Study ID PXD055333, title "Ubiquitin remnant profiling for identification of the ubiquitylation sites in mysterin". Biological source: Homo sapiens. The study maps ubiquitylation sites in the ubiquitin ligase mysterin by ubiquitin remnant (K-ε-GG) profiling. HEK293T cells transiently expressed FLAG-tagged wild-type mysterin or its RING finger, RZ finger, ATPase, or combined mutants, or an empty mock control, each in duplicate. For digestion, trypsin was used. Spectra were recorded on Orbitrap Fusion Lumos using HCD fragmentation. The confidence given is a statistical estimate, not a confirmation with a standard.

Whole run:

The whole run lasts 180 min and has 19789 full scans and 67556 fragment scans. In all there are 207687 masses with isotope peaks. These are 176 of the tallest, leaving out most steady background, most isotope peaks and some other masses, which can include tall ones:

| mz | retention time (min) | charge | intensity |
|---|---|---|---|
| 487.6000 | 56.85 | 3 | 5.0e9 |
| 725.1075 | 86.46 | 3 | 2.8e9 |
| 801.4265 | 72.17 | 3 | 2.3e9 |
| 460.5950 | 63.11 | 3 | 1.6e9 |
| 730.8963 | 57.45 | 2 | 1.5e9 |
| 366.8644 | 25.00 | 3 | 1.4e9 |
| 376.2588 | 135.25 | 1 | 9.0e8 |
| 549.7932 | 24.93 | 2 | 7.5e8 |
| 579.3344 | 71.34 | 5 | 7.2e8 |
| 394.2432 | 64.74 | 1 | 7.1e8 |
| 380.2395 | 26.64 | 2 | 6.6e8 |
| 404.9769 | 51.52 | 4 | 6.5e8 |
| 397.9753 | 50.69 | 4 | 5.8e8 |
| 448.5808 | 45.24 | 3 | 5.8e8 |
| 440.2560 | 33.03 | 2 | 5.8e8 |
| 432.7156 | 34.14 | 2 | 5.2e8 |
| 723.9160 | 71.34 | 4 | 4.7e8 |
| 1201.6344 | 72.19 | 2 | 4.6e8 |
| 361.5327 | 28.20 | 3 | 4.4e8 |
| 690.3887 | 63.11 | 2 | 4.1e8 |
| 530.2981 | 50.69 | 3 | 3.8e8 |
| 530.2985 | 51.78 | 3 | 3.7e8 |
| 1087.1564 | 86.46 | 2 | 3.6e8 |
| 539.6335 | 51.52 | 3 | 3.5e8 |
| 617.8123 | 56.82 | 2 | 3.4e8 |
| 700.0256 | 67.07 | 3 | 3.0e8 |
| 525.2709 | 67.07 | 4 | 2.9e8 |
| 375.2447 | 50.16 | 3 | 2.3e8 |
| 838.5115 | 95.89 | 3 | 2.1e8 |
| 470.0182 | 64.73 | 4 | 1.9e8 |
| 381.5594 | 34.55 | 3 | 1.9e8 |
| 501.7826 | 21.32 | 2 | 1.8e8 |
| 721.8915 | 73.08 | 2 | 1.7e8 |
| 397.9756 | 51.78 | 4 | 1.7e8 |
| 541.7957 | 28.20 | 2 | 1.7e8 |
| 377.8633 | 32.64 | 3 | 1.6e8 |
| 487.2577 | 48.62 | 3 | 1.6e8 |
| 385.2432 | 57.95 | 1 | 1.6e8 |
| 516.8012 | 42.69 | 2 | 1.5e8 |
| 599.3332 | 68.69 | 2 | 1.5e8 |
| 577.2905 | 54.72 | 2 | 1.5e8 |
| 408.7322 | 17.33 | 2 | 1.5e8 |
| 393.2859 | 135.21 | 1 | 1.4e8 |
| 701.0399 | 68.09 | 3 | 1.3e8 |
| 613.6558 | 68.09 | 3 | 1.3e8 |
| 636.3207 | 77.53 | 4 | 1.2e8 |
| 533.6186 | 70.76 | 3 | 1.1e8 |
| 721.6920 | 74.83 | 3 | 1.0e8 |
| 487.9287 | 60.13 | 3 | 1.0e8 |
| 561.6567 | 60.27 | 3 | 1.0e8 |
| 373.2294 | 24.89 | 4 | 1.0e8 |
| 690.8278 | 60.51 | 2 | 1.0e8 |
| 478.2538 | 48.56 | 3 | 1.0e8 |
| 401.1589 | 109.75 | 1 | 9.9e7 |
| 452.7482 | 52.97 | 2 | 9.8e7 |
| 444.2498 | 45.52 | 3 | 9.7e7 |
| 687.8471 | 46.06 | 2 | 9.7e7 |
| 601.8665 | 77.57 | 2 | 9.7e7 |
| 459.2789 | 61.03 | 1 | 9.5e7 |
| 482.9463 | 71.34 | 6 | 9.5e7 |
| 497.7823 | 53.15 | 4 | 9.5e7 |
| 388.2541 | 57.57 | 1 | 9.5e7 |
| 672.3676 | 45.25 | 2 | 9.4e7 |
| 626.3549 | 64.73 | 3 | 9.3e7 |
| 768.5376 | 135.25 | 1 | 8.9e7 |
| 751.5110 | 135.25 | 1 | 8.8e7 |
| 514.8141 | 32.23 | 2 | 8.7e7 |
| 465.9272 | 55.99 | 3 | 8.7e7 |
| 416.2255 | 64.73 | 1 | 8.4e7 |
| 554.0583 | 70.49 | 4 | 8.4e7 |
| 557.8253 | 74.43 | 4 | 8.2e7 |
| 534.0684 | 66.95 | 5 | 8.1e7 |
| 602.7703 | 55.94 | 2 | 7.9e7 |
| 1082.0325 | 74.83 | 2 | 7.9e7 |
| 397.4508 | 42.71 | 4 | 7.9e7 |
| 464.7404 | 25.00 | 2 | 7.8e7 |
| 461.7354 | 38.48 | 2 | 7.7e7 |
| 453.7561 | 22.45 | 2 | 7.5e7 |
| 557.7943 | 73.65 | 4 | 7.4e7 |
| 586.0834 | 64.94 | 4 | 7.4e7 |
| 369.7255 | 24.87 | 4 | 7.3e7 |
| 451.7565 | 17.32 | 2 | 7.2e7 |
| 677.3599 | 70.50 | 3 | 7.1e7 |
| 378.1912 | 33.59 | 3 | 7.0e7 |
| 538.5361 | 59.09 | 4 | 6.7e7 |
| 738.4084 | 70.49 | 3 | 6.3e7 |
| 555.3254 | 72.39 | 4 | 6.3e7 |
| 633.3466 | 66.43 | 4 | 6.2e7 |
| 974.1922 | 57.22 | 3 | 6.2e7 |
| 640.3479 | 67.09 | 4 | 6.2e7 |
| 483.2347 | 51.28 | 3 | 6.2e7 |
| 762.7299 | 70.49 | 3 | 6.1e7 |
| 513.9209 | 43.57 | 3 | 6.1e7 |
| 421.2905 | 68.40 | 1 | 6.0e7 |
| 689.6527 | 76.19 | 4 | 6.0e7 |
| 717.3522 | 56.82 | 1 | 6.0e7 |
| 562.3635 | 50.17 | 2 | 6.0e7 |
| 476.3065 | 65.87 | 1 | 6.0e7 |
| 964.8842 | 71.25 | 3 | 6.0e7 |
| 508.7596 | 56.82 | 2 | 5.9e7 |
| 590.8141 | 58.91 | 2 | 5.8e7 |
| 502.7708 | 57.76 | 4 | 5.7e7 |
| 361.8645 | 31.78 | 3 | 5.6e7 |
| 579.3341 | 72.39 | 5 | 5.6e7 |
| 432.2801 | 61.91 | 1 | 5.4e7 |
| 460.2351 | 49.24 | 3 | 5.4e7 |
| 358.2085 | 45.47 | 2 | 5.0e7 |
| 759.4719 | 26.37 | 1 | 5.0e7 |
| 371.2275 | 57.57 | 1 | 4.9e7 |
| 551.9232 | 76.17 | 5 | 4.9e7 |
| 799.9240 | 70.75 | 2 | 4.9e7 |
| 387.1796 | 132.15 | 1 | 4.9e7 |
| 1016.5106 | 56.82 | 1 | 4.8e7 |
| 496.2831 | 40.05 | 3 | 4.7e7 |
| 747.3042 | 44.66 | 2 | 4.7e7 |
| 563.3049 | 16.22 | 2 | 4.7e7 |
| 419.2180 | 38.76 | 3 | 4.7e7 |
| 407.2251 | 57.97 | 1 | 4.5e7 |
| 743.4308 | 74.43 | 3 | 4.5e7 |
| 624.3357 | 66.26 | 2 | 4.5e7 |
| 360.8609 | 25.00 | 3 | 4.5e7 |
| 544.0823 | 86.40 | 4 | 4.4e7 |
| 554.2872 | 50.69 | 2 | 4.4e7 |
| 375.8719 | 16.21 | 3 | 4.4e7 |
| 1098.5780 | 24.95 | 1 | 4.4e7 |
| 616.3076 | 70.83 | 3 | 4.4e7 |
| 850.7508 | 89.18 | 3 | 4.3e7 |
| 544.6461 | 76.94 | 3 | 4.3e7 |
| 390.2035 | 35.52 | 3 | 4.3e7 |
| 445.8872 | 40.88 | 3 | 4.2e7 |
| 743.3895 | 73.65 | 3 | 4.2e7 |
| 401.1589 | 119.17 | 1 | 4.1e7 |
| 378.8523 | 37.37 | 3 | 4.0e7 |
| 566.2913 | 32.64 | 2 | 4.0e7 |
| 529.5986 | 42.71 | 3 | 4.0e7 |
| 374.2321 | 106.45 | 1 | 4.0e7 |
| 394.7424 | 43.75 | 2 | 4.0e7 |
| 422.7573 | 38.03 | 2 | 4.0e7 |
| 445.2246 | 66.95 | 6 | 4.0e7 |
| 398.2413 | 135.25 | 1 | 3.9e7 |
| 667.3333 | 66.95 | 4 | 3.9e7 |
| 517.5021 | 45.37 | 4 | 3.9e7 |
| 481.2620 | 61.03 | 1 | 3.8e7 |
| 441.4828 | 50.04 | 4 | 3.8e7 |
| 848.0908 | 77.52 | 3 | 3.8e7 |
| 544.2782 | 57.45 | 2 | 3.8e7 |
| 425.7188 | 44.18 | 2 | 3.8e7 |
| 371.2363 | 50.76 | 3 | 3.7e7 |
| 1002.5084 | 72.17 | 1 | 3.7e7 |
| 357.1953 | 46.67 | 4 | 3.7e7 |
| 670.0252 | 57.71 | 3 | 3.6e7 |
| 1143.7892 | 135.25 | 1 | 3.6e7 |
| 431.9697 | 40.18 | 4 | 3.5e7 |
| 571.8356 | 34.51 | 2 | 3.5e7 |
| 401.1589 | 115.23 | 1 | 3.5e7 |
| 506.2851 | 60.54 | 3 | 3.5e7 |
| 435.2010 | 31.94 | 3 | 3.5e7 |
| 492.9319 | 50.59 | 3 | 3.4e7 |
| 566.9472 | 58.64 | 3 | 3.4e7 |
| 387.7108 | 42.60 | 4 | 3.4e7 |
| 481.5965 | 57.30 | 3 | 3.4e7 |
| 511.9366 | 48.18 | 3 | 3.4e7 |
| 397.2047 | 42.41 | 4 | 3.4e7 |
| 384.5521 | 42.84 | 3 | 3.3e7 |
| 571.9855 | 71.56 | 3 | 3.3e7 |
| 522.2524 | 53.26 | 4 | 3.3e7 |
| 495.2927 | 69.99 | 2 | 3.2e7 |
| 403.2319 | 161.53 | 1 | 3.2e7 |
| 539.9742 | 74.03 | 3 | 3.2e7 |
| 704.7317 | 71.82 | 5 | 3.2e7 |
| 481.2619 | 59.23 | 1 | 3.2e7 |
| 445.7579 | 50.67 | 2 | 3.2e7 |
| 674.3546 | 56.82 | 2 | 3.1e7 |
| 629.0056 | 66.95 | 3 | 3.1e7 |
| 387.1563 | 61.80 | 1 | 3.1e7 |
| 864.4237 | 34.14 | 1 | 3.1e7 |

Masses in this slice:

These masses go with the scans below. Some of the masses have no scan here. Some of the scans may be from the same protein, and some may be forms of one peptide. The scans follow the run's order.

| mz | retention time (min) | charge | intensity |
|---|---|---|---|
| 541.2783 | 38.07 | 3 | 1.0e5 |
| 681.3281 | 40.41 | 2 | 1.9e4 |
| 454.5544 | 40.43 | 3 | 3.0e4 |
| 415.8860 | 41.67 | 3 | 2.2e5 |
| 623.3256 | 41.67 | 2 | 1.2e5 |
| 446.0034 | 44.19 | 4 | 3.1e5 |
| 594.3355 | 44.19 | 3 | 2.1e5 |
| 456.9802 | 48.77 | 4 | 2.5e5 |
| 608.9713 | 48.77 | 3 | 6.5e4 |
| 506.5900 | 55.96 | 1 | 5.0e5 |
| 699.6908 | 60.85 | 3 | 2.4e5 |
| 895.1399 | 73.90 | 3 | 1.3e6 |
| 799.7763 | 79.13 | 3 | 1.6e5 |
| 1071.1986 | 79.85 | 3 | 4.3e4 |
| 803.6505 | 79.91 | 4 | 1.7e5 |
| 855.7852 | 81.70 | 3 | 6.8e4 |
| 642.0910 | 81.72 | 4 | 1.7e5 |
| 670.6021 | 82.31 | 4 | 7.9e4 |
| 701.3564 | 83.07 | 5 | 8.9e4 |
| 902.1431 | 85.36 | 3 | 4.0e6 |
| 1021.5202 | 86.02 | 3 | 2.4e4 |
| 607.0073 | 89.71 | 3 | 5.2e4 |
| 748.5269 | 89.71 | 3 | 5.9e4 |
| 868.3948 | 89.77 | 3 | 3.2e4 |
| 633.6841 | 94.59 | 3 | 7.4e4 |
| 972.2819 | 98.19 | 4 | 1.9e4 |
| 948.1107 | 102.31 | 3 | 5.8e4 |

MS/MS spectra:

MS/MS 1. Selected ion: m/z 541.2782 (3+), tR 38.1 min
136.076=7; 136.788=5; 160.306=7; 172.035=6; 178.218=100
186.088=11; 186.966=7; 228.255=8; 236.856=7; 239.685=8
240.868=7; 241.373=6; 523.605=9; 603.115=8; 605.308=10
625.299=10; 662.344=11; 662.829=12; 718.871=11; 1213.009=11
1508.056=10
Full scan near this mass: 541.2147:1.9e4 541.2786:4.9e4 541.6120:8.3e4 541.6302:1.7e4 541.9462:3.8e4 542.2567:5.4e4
Assigned peaks:
* 186.088 = b2
* 605.308 = y9 2+
* 718.871 = y11 2+
Peptide: GQLNKEFTGK[GG]EEK
Est. probability: 25%
Runners-up: GQLNK[GG]EFTGKEEK (20%); GQLNKEFTGKEEK[GG] (15%)
Localization is not certain.
From: Fanconi anemia group D2 protein (FANCD2, Q9BXW9), if the peptide is right

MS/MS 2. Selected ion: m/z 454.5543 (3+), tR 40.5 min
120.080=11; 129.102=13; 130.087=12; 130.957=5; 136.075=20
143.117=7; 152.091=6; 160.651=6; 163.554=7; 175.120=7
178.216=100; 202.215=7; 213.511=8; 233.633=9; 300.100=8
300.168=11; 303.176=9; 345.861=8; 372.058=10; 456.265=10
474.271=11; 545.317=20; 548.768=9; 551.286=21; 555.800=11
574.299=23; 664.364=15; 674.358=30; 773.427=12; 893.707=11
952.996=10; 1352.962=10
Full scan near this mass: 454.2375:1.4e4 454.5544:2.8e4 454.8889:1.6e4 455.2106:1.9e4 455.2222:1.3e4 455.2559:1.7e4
Assigned peaks:
* 152.091 = y2 2+
* 175.120 = y1
* 300.100 = b3-H2O
* 303.176 = y2
* 545.317 = y3
* 674.358 = y4
* 773.427 = y5
Peptide: EGMEAAVEK[GG]QR
Est. probability: 99%
From: 5'-3' exoribonuclease 2 (XRN2, Q9H0D6)

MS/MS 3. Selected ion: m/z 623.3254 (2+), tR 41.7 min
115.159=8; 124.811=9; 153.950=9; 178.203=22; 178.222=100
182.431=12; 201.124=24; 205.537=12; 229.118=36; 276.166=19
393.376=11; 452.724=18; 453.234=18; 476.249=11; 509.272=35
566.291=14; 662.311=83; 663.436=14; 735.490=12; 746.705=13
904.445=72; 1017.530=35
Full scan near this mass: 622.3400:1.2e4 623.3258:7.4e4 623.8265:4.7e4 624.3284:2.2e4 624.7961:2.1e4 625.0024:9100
Assigned peaks:
* 201.124 = a2
* 229.118 = b2
* 276.166 = y2
* 452.724 = y7 2+
* 476.249 = y4
* 509.272 = y8 2+
* 662.311 = y6
* 904.445 = y7
* 1017.530 = y8
Peptide: DIIK[GG]GEAETR
Est. probability: 99%
From: Insulin receptor (INSR, P06213)

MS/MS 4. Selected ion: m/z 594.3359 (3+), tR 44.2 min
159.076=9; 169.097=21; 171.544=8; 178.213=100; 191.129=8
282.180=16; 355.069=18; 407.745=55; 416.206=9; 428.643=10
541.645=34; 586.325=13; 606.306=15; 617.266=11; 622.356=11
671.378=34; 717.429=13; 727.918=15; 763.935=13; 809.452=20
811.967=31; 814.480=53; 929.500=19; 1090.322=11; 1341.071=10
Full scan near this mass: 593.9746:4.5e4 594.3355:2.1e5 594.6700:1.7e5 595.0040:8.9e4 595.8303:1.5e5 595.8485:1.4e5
Assigned peaks:
* 159.076 = b2
* 169.097 = internal PA
* 282.180 = internal PAL
* 407.745 = y8 2+
* 541.645 = y15 3+
* 586.325 = y10 2+
* 671.378 = y12 2+
* 717.429 = y7
* 727.918 = y13 2+
* 811.967 = y15 2+
* 814.480 = y8
* 929.500 = y9
Peptide: ASPALVAK[GG]DPGTVANKK
Est. probability: 90%
From: Signal transducing adapter molecule 1 (STAM, Q92783)

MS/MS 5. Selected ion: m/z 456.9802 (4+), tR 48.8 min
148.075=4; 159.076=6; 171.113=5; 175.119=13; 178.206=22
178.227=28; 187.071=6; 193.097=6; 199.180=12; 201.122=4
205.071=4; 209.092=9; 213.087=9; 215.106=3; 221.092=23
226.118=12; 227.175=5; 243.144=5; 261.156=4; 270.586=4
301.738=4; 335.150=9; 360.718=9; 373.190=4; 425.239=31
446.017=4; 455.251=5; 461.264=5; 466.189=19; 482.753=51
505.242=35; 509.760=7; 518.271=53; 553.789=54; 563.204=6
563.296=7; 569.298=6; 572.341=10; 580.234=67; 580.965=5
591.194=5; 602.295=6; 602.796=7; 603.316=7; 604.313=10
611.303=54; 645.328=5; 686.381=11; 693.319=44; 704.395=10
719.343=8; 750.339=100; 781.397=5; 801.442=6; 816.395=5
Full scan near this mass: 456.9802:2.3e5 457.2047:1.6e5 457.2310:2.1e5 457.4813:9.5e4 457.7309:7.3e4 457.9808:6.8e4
Assigned peaks:
* 159.076 = internal DA-CO
* 175.119 = y1
* 187.071 = internal DA
* 226.118 = b2-NH3
* 243.144 = b2
* 360.718 = y4 2+
* 373.190 = b3-NH3
* 425.239 = y5 2+
* 461.264 = y3-NH3
* 482.753 = y6 2+
* 505.242 = b4
* 509.760 = y7-NH3 2+
* 518.271 = y7 2+
* 553.789 = y8 2+
* 602.295 = y9-H2O 2+
* 602.796 = y9-NH3 2+
* 604.313 = b5
* 611.303 = y9 2+
* 719.343 = b6
Peptide: NKFDVDAADEK[GG]FRR
Est. probability: 99%
From: 5'-3' exoribonuclease 2 (XRN2, Q9H0D6)

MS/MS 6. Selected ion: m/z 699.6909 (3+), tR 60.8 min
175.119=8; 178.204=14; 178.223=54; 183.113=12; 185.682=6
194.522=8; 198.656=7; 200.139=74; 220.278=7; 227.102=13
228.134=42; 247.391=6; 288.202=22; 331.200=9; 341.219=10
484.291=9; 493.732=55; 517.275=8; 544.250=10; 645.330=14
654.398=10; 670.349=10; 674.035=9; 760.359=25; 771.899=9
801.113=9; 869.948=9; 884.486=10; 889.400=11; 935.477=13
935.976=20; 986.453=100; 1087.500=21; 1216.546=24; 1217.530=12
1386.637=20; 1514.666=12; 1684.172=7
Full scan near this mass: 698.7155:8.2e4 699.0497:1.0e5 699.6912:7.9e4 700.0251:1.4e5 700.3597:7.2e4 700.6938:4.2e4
Assigned peaks:
* 175.119 = y1
* 200.139 = a2
* 227.102 = internal PE
* 228.134 = b2
* 288.202 = y2
* 341.219 = b3
* 484.291 = internal LK[GG]Q
* 493.732 = y8 2+
* 517.275 = y4
* 544.250 = y9 2+
* 645.330 = y5
* 760.359 = y6
* 889.400 = y7
* 935.477 = y15 2+
* 935.976 = y15 2+ iso1
* 986.453 = y8
* 1087.500 = y9
* 1216.546 = y10
* 1386.637 = y12
Peptide: NILK[GG]QGIETPEDQNDLR
Est. probability: 99%
From: Splicing factor 1 (SF1, Q15637)

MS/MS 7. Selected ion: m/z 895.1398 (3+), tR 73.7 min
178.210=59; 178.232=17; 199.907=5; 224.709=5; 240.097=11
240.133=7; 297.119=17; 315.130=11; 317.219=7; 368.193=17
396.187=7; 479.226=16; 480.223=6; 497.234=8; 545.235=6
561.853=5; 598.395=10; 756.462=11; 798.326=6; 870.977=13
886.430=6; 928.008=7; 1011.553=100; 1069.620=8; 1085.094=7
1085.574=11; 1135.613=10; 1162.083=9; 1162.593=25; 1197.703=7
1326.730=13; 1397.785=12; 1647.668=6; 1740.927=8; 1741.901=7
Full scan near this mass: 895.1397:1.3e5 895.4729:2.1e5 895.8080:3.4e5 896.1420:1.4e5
Assigned peaks:
* 240.097 = b2-H2O
* 297.119 = b3-H2O
* 315.130 = b3
* 317.219 = y3
* 396.187 = b4-H2O
* 497.234 = b5-H2O
* 598.395 = y6
* 756.462 = y8
* 870.977 = y17 2+
* 1011.553 = y20 2+
* 1085.094 = y21 2+
* 1135.613 = y22 2+
* 1197.703 = y11
* 1326.730 = y12
* 1397.785 = y13
* 1740.927 = y17
Peptide: EQGVTFPAIGSQAAEQAK[GG]ASPALVAK
Est. probability: 90%
From: Signal transducing adapter molecule 1 (STAM, Q92783)

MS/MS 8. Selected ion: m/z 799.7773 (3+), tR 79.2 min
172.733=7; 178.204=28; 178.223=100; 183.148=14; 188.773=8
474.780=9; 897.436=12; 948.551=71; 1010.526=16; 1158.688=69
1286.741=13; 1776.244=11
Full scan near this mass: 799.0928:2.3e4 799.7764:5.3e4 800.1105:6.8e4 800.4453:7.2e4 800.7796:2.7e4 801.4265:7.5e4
Assigned peaks:
* 474.780 = y8 2+
* 897.436 = b9
* 948.551 = y8
* 1010.526 = b10
* 1158.688 = y10
* 1286.741 = y11
Peptide: GPK[GG]GEAVGSITQPLPSSYLIIR
Est. probability: 60%
From: Oxysterol-binding protein-related protein 8 (OSBPL8, Q9BZF1), if the peptide is right

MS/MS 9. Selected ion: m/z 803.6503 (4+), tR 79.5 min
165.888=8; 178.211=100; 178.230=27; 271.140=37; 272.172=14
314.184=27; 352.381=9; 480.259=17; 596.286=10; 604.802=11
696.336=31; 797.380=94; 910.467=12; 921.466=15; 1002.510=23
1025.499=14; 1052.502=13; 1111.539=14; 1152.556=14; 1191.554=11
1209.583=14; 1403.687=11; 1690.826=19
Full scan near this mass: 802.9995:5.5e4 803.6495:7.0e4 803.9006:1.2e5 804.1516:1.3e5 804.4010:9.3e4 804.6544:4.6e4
Assigned peaks:
* 314.184 = b2
* 480.259 = y4
* 596.286 = y11-NH3 2+
* 604.802 = y11 2+
* 696.336 = y6
* 797.380 = y7
* 910.467 = y8
* 1002.510 = b16 2+
* 1111.539 = y10
Peptide: AK[GG]PEPDILEEEKIYAYPSNITSETGFR
Est. probability: 85%
From: Transmembrane protein 192 (TMEM192, Q8IY95)

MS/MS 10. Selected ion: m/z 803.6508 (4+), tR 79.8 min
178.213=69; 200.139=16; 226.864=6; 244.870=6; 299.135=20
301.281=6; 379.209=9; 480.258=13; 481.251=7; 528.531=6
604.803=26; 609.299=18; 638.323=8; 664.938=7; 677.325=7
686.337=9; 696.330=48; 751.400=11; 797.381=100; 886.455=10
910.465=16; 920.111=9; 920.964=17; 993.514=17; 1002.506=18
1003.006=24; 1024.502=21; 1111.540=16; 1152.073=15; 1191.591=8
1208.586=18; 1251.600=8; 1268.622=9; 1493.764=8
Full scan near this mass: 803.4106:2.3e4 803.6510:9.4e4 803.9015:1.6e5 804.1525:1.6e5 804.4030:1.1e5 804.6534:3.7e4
The same precursor as scan 9 and at about the same time. A modification may sit on another residue here, which would move the fragments between the two sites. The peaks in common include that scan's b16 2+, y4, y6, y7, y8, y10 and y11 2+.
Assigned peaks:
* 200.139 = b2
* 299.135 = internal PSN
* 379.209 = y3
* 480.258 = y4
* 604.803 = y11 2+
* 609.299 = y5
* 638.323 = b6
* 677.325 = y12-H2O 2+
* 686.337 = y12 2+
* 696.330 = y6
* 751.400 = b7
* 797.381 = y7
* 910.465 = y8
* 920.964 = b15 2+
* 993.514 = b9
* 1002.506 = b16 2+
* 1003.006 = b16 2+ iso1
* 1024.502 = y9
* 1111.540 = y10
* 1208.586 = y11
* 1251.600 = b11
* 1493.764 = b12
Peptide: AKPEPDILEEEK[GG]IYAYPSNITSETGFR
Est. probability: 99%
From: Transmembrane protein 192 (TMEM192, Q8IY95)

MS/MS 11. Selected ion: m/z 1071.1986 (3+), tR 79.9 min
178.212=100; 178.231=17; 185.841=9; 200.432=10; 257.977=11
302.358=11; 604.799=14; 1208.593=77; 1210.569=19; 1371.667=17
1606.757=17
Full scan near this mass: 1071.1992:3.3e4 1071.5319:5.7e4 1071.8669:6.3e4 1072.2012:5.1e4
Assigned peaks:
* 604.799 = y11 2+
* 1208.593 = y11
* 1371.667 = y12
Peptide: AK[GG]PEPDILEEEKIYAYPSNITSETGFR
Est. probability: 35%
Runners-up: AKPEPDILEEEK[GG]IYAYPSNITSETGFR (25%)
Localization is not certain.
From: Transmembrane protein 192 (TMEM192, Q8IY95), if the peptide is right

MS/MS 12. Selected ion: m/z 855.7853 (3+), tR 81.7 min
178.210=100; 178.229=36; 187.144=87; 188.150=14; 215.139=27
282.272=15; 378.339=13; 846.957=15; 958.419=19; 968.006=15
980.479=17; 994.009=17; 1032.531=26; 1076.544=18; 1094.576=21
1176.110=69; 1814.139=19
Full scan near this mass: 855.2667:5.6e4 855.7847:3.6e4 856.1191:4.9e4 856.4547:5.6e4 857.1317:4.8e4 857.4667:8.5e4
Assigned peaks:
* 187.144 = a2
* 215.139 = b2
* 846.957 = y13 2+
* 968.006 = y15 2+
* 994.009 = b17 2+
* 1032.531 = y16 2+
* 1094.576 = y9
* 1176.110 = y19 2+
Peptide: TISSLEEIVEK[GG]QGDTIEYLKR
Est. probability: 85%
From: Transmembrane protein 192 (TMEM192, Q8IY95)

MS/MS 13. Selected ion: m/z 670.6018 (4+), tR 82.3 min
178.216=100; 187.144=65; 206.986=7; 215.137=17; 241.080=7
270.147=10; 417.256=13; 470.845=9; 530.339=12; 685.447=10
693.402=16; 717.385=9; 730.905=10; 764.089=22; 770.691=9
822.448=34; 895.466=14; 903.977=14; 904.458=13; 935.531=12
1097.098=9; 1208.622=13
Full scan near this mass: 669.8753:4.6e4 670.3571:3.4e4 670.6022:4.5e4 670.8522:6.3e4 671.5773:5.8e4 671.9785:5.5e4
Assigned peaks:
* 187.144 = a2
* 215.137 = b2
* 417.256 = y2
* 530.339 = y3
* 693.402 = y4
* 822.448 = y5
* 895.466 = y13-NH3 2+
* 903.977 = y13 2+
* 935.531 = y6
* 1208.622 = y9
Peptide: TISSLEEIVEK[GG]QGDTIEYLK[GG]R
Est. probability: 35%
From: Transmembrane protein 192 (TMEM192, Q8IY95), if the peptide is right

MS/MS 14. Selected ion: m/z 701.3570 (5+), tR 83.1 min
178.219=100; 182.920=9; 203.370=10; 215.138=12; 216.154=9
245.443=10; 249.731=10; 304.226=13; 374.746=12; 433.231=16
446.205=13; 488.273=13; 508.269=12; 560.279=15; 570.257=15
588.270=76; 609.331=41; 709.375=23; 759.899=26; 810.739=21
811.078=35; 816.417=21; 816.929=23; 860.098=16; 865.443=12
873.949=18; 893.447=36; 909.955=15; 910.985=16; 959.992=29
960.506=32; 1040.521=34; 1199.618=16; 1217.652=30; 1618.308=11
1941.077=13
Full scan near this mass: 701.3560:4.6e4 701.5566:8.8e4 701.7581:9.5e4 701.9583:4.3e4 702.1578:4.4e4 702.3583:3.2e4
Assigned peaks:
* 446.205 = internal FPSN
* 560.279 = b11-H2O 2+
* 609.331 = y9 2+
* 709.375 = y11 2+
* 759.899 = y12 2+
* 865.443 = y14-NH3 2+
* 873.949 = y14 2+
* 893.447 = b9
* 959.992 = y16 2+
* 1040.521 = b10
* 1217.652 = y9
Peptide: GETHQGIGLFPSNFVTADLTAEPEMIKTEKK[GG]
Est. probability: 30%
Runners-up: GETHQGIGLFPSNFVTADLTAEPEMIKTEK[GG]K (20%); GETHQGIGLFPSNFVTADLTAEPEMIK[GG]TEKK (10%)
Localization is not certain.
From: Signal transducing adapter molecule 1 (STAM, Q92783), if the peptide is right

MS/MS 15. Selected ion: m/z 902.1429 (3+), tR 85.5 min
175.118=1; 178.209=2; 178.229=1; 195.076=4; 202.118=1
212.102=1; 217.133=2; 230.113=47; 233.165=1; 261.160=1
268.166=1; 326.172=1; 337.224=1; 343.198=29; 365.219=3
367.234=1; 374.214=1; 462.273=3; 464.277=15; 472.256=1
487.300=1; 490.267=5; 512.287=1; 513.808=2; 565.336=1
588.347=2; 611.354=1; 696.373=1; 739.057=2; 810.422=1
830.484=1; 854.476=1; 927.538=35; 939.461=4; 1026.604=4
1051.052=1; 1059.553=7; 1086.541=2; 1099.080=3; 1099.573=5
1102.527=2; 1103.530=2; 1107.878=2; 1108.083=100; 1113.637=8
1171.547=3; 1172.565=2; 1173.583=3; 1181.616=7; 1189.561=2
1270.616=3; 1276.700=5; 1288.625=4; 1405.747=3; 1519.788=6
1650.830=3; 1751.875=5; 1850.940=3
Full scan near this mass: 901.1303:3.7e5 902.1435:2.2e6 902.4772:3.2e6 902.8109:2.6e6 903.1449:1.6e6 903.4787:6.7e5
Assigned peaks: none
Peptide: no peptide assigned

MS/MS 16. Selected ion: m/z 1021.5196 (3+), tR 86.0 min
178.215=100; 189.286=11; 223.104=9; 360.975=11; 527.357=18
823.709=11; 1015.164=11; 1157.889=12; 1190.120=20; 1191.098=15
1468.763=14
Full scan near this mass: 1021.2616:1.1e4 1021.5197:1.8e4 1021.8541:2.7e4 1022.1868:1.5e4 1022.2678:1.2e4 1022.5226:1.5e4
Assigned peaks:
* 527.357 = y5
* 1190.120 = y20 2+
* 1468.763 = y12
Peptide: NNNDILPNSQEELLYSSK[GG]QSFPGILK
Est. probability: 60%
From: NEDD4-binding protein 2 (N4BP2, Q86UW6), if the peptide is right

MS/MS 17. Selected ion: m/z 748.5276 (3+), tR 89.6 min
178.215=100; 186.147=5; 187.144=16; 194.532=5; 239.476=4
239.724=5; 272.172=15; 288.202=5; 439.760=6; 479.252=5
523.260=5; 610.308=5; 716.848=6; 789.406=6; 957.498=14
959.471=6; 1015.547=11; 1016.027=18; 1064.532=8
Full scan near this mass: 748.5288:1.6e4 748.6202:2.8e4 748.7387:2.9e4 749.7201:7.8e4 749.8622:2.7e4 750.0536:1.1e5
Assigned peaks: none
Peptide: no reliable match

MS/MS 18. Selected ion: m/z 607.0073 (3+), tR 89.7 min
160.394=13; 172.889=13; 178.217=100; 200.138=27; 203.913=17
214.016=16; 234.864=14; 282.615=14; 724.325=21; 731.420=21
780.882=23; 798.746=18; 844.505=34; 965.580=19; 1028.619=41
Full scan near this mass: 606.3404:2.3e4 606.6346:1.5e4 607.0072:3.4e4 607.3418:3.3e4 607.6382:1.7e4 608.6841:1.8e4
Assigned peaks:
* 200.138 = a2
* 731.420 = y5
* 844.505 = y6
* 1028.619 = y8
Peptide: NLVDSYVAIINK[GG]SIR
Est. probability: 60%
From: Dynamin-2 (DNM2, P50570), if the peptide is right

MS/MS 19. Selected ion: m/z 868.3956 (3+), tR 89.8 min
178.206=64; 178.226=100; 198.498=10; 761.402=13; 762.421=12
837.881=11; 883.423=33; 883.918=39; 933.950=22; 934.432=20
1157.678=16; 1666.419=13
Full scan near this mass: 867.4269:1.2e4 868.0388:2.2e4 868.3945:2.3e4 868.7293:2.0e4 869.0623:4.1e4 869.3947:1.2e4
Assigned peaks:
* 761.402 = y5
* 883.423 = y14 2+
* 883.918 = y14 2+ iso1
* 933.950 = y15 2+
Peptide: FDSNC[Carbamidomethyl]ITPGTEFMDNLAK[GG]C[Carbamidomethyl]LR
Est. probability: 60%
From: 5'-3' exoribonuclease 2 (XRN2, Q9H0D6), if the peptide is right

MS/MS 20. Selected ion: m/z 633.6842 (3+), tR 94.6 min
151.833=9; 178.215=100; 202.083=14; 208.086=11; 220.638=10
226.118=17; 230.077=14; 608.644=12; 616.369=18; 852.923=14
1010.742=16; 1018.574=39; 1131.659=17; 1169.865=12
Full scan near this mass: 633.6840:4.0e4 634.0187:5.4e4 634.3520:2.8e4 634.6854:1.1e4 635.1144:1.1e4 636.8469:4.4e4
Assigned peaks:
* 202.083 = a2
* 230.077 = b2
* 616.369 = y4
* 1018.574 = y8
* 1131.659 = y9
Peptide: NDPQLSLISAMIK[GG]NLK
Est. probability: 85%
From: Signal transducing adapter molecule 1 (STAM, Q92783)

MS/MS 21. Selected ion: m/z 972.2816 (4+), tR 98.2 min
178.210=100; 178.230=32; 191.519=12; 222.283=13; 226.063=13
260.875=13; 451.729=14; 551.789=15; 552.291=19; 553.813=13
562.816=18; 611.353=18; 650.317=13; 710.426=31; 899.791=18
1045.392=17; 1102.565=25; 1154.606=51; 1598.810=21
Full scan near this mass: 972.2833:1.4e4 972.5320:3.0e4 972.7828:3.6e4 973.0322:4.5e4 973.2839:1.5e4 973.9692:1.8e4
Assigned peaks:
* 551.789 = y9 2+
* 552.291 = y9 2+ iso1
* 553.813 = b10-H2O 2+
* 562.816 = b10 2+
* 1102.565 = y9
* 1154.606 = y20 2+
* 1598.810 = y14
Peptide: VYSPHVLNLTLIDLPGITK[GG]VPVGDQPPDIEYQIK
Est. probability: 60%
From: Dynamin-2 (DNM2, P50570), if the peptide is right

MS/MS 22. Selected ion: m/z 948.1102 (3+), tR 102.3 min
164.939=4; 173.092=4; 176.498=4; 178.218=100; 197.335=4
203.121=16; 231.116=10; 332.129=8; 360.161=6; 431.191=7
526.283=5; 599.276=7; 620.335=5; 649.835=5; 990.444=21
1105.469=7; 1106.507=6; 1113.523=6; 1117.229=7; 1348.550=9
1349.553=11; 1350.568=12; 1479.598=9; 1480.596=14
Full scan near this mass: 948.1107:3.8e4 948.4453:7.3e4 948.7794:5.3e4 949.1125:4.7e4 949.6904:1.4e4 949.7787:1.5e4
Assigned peaks:
* 203.121 = a2
* 231.116 = b2
* 332.129 = internal MEA
* 360.161 = b3
* 431.191 = b4
* 599.276 = y5
* 620.335 = internal LYTK[GG]
* 990.444 = y8
* 1105.469 = y9
* 1106.507 = y17 2+
* 1113.523 = b18-H2O 2+
* 1348.550 = y11
* 1349.553 = y11 iso1
* 1350.568 = y11 iso2
* 1479.598 = y12
* 1480.596 = y12 iso1
Peptide: VMEALSLYTK[GG]LMNEDPMYSMYAK
Est. probability: 90%
From: Signal transducing adapter molecule 1 (STAM, Q92783)

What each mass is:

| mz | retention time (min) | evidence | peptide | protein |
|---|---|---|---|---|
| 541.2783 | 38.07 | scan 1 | GQLNKEFTGK[GG]EEK (only a guess) | FANCD2, if the peptide is right |
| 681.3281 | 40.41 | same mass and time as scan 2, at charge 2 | EGMEAAVEK[GG]QR | XRN2 |
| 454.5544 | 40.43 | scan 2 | EGMEAAVEK[GG]QR | XRN2 |
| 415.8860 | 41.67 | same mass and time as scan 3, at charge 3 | DIIK[GG]GEAETR | INSR |
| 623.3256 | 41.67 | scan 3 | DIIK[GG]GEAETR | INSR |
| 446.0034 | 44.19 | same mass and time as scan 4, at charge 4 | ASPALVAK[GG]DPGTVANKK | STAM |
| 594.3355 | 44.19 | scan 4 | ASPALVAK[GG]DPGTVANKK | STAM |
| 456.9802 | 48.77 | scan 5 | NKFDVDAADEK[GG]FRR | XRN2 |
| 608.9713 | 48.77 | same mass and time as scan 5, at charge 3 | NKFDVDAADEK[GG]FRR | XRN2 |
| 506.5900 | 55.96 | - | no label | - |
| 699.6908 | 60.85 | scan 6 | NILK[GG]QGIETPEDQNDLR | SF1 |
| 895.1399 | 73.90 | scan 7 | EQGVTFPAIGSQAAEQAK[GG]ASPALVAK | STAM |
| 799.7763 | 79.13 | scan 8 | GPK[GG]GEAVGSITQPLPSSYLIIR (uncertain) | OSBPL8, if the peptide is right |
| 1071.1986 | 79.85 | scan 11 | AK[GG]PEPDILEEEKIYAYPSNITSETGFR (only a guess) | TMEM192, if the peptide is right |
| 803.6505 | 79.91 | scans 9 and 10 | AKPEPDILEEEK[GG]IYAYPSNITSETGFR | TMEM192 |
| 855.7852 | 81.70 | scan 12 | TISSLEEIVEK[GG]QGDTIEYLKR | TMEM192 |
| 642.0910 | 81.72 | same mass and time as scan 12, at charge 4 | TISSLEEIVEK[GG]QGDTIEYLKR | TMEM192 |
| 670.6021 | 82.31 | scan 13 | TISSLEEIVEK[GG]QGDTIEYLK[GG]R (only a guess) | TMEM192, if the peptide is right |
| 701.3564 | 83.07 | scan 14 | GETHQGIGLFPSNFVTADLTAEPEMIKTEKK[GG] (only a guess) | STAM, if the peptide is right |
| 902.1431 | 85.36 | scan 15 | no label | - |
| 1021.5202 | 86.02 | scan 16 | NNNDILPNSQEELLYSSK[GG]QSFPGILK (uncertain) | N4BP2, if the peptide is right |
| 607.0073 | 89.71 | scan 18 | NLVDSYVAIINK[GG]SIR (uncertain) | DNM2, if the peptide is right |
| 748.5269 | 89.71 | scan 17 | no label | - |
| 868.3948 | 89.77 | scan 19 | FDSNC[Carbamidomethyl]ITPGTEFMDNLAK[GG]C[Carbamidomethyl]LR (uncertain) | XRN2, if the peptide is right |
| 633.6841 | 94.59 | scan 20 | NDPQLSLISAMIK[GG]NLK | STAM |
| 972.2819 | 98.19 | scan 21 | VYSPHVLNLTLIDLPGITK[GG]VPVGDQPPDIEYQIK (uncertain) | DNM2, if the peptide is right |
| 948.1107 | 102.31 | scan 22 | VMEALSLYTK[GG]LMNEDPMYSMYAK | STAM |

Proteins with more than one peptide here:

- Scans 2 and 5: 2 peptides of 5'-3' exoribonuclease 2 (XRN2, Q9H0D6). These scans cover residues 124-134 and 523-536 of its 950 residues. Scan 19 may belong here too.
- Scans 4, 7, 20 and 22: 4 peptides of Signal transducing adapter molecule 1 (STAM, Q92783). These scans cover residues 121-171 and 364-386 of its 540 residues. Scan 14 may belong here too.
- Scans 9, 10 and 12: 2 peptides of Transmembrane protein 192 (TMEM192, Q8IY95). These scans cover residues 200-247 of its 271 residues. Scans 11 and 13 may belong here too.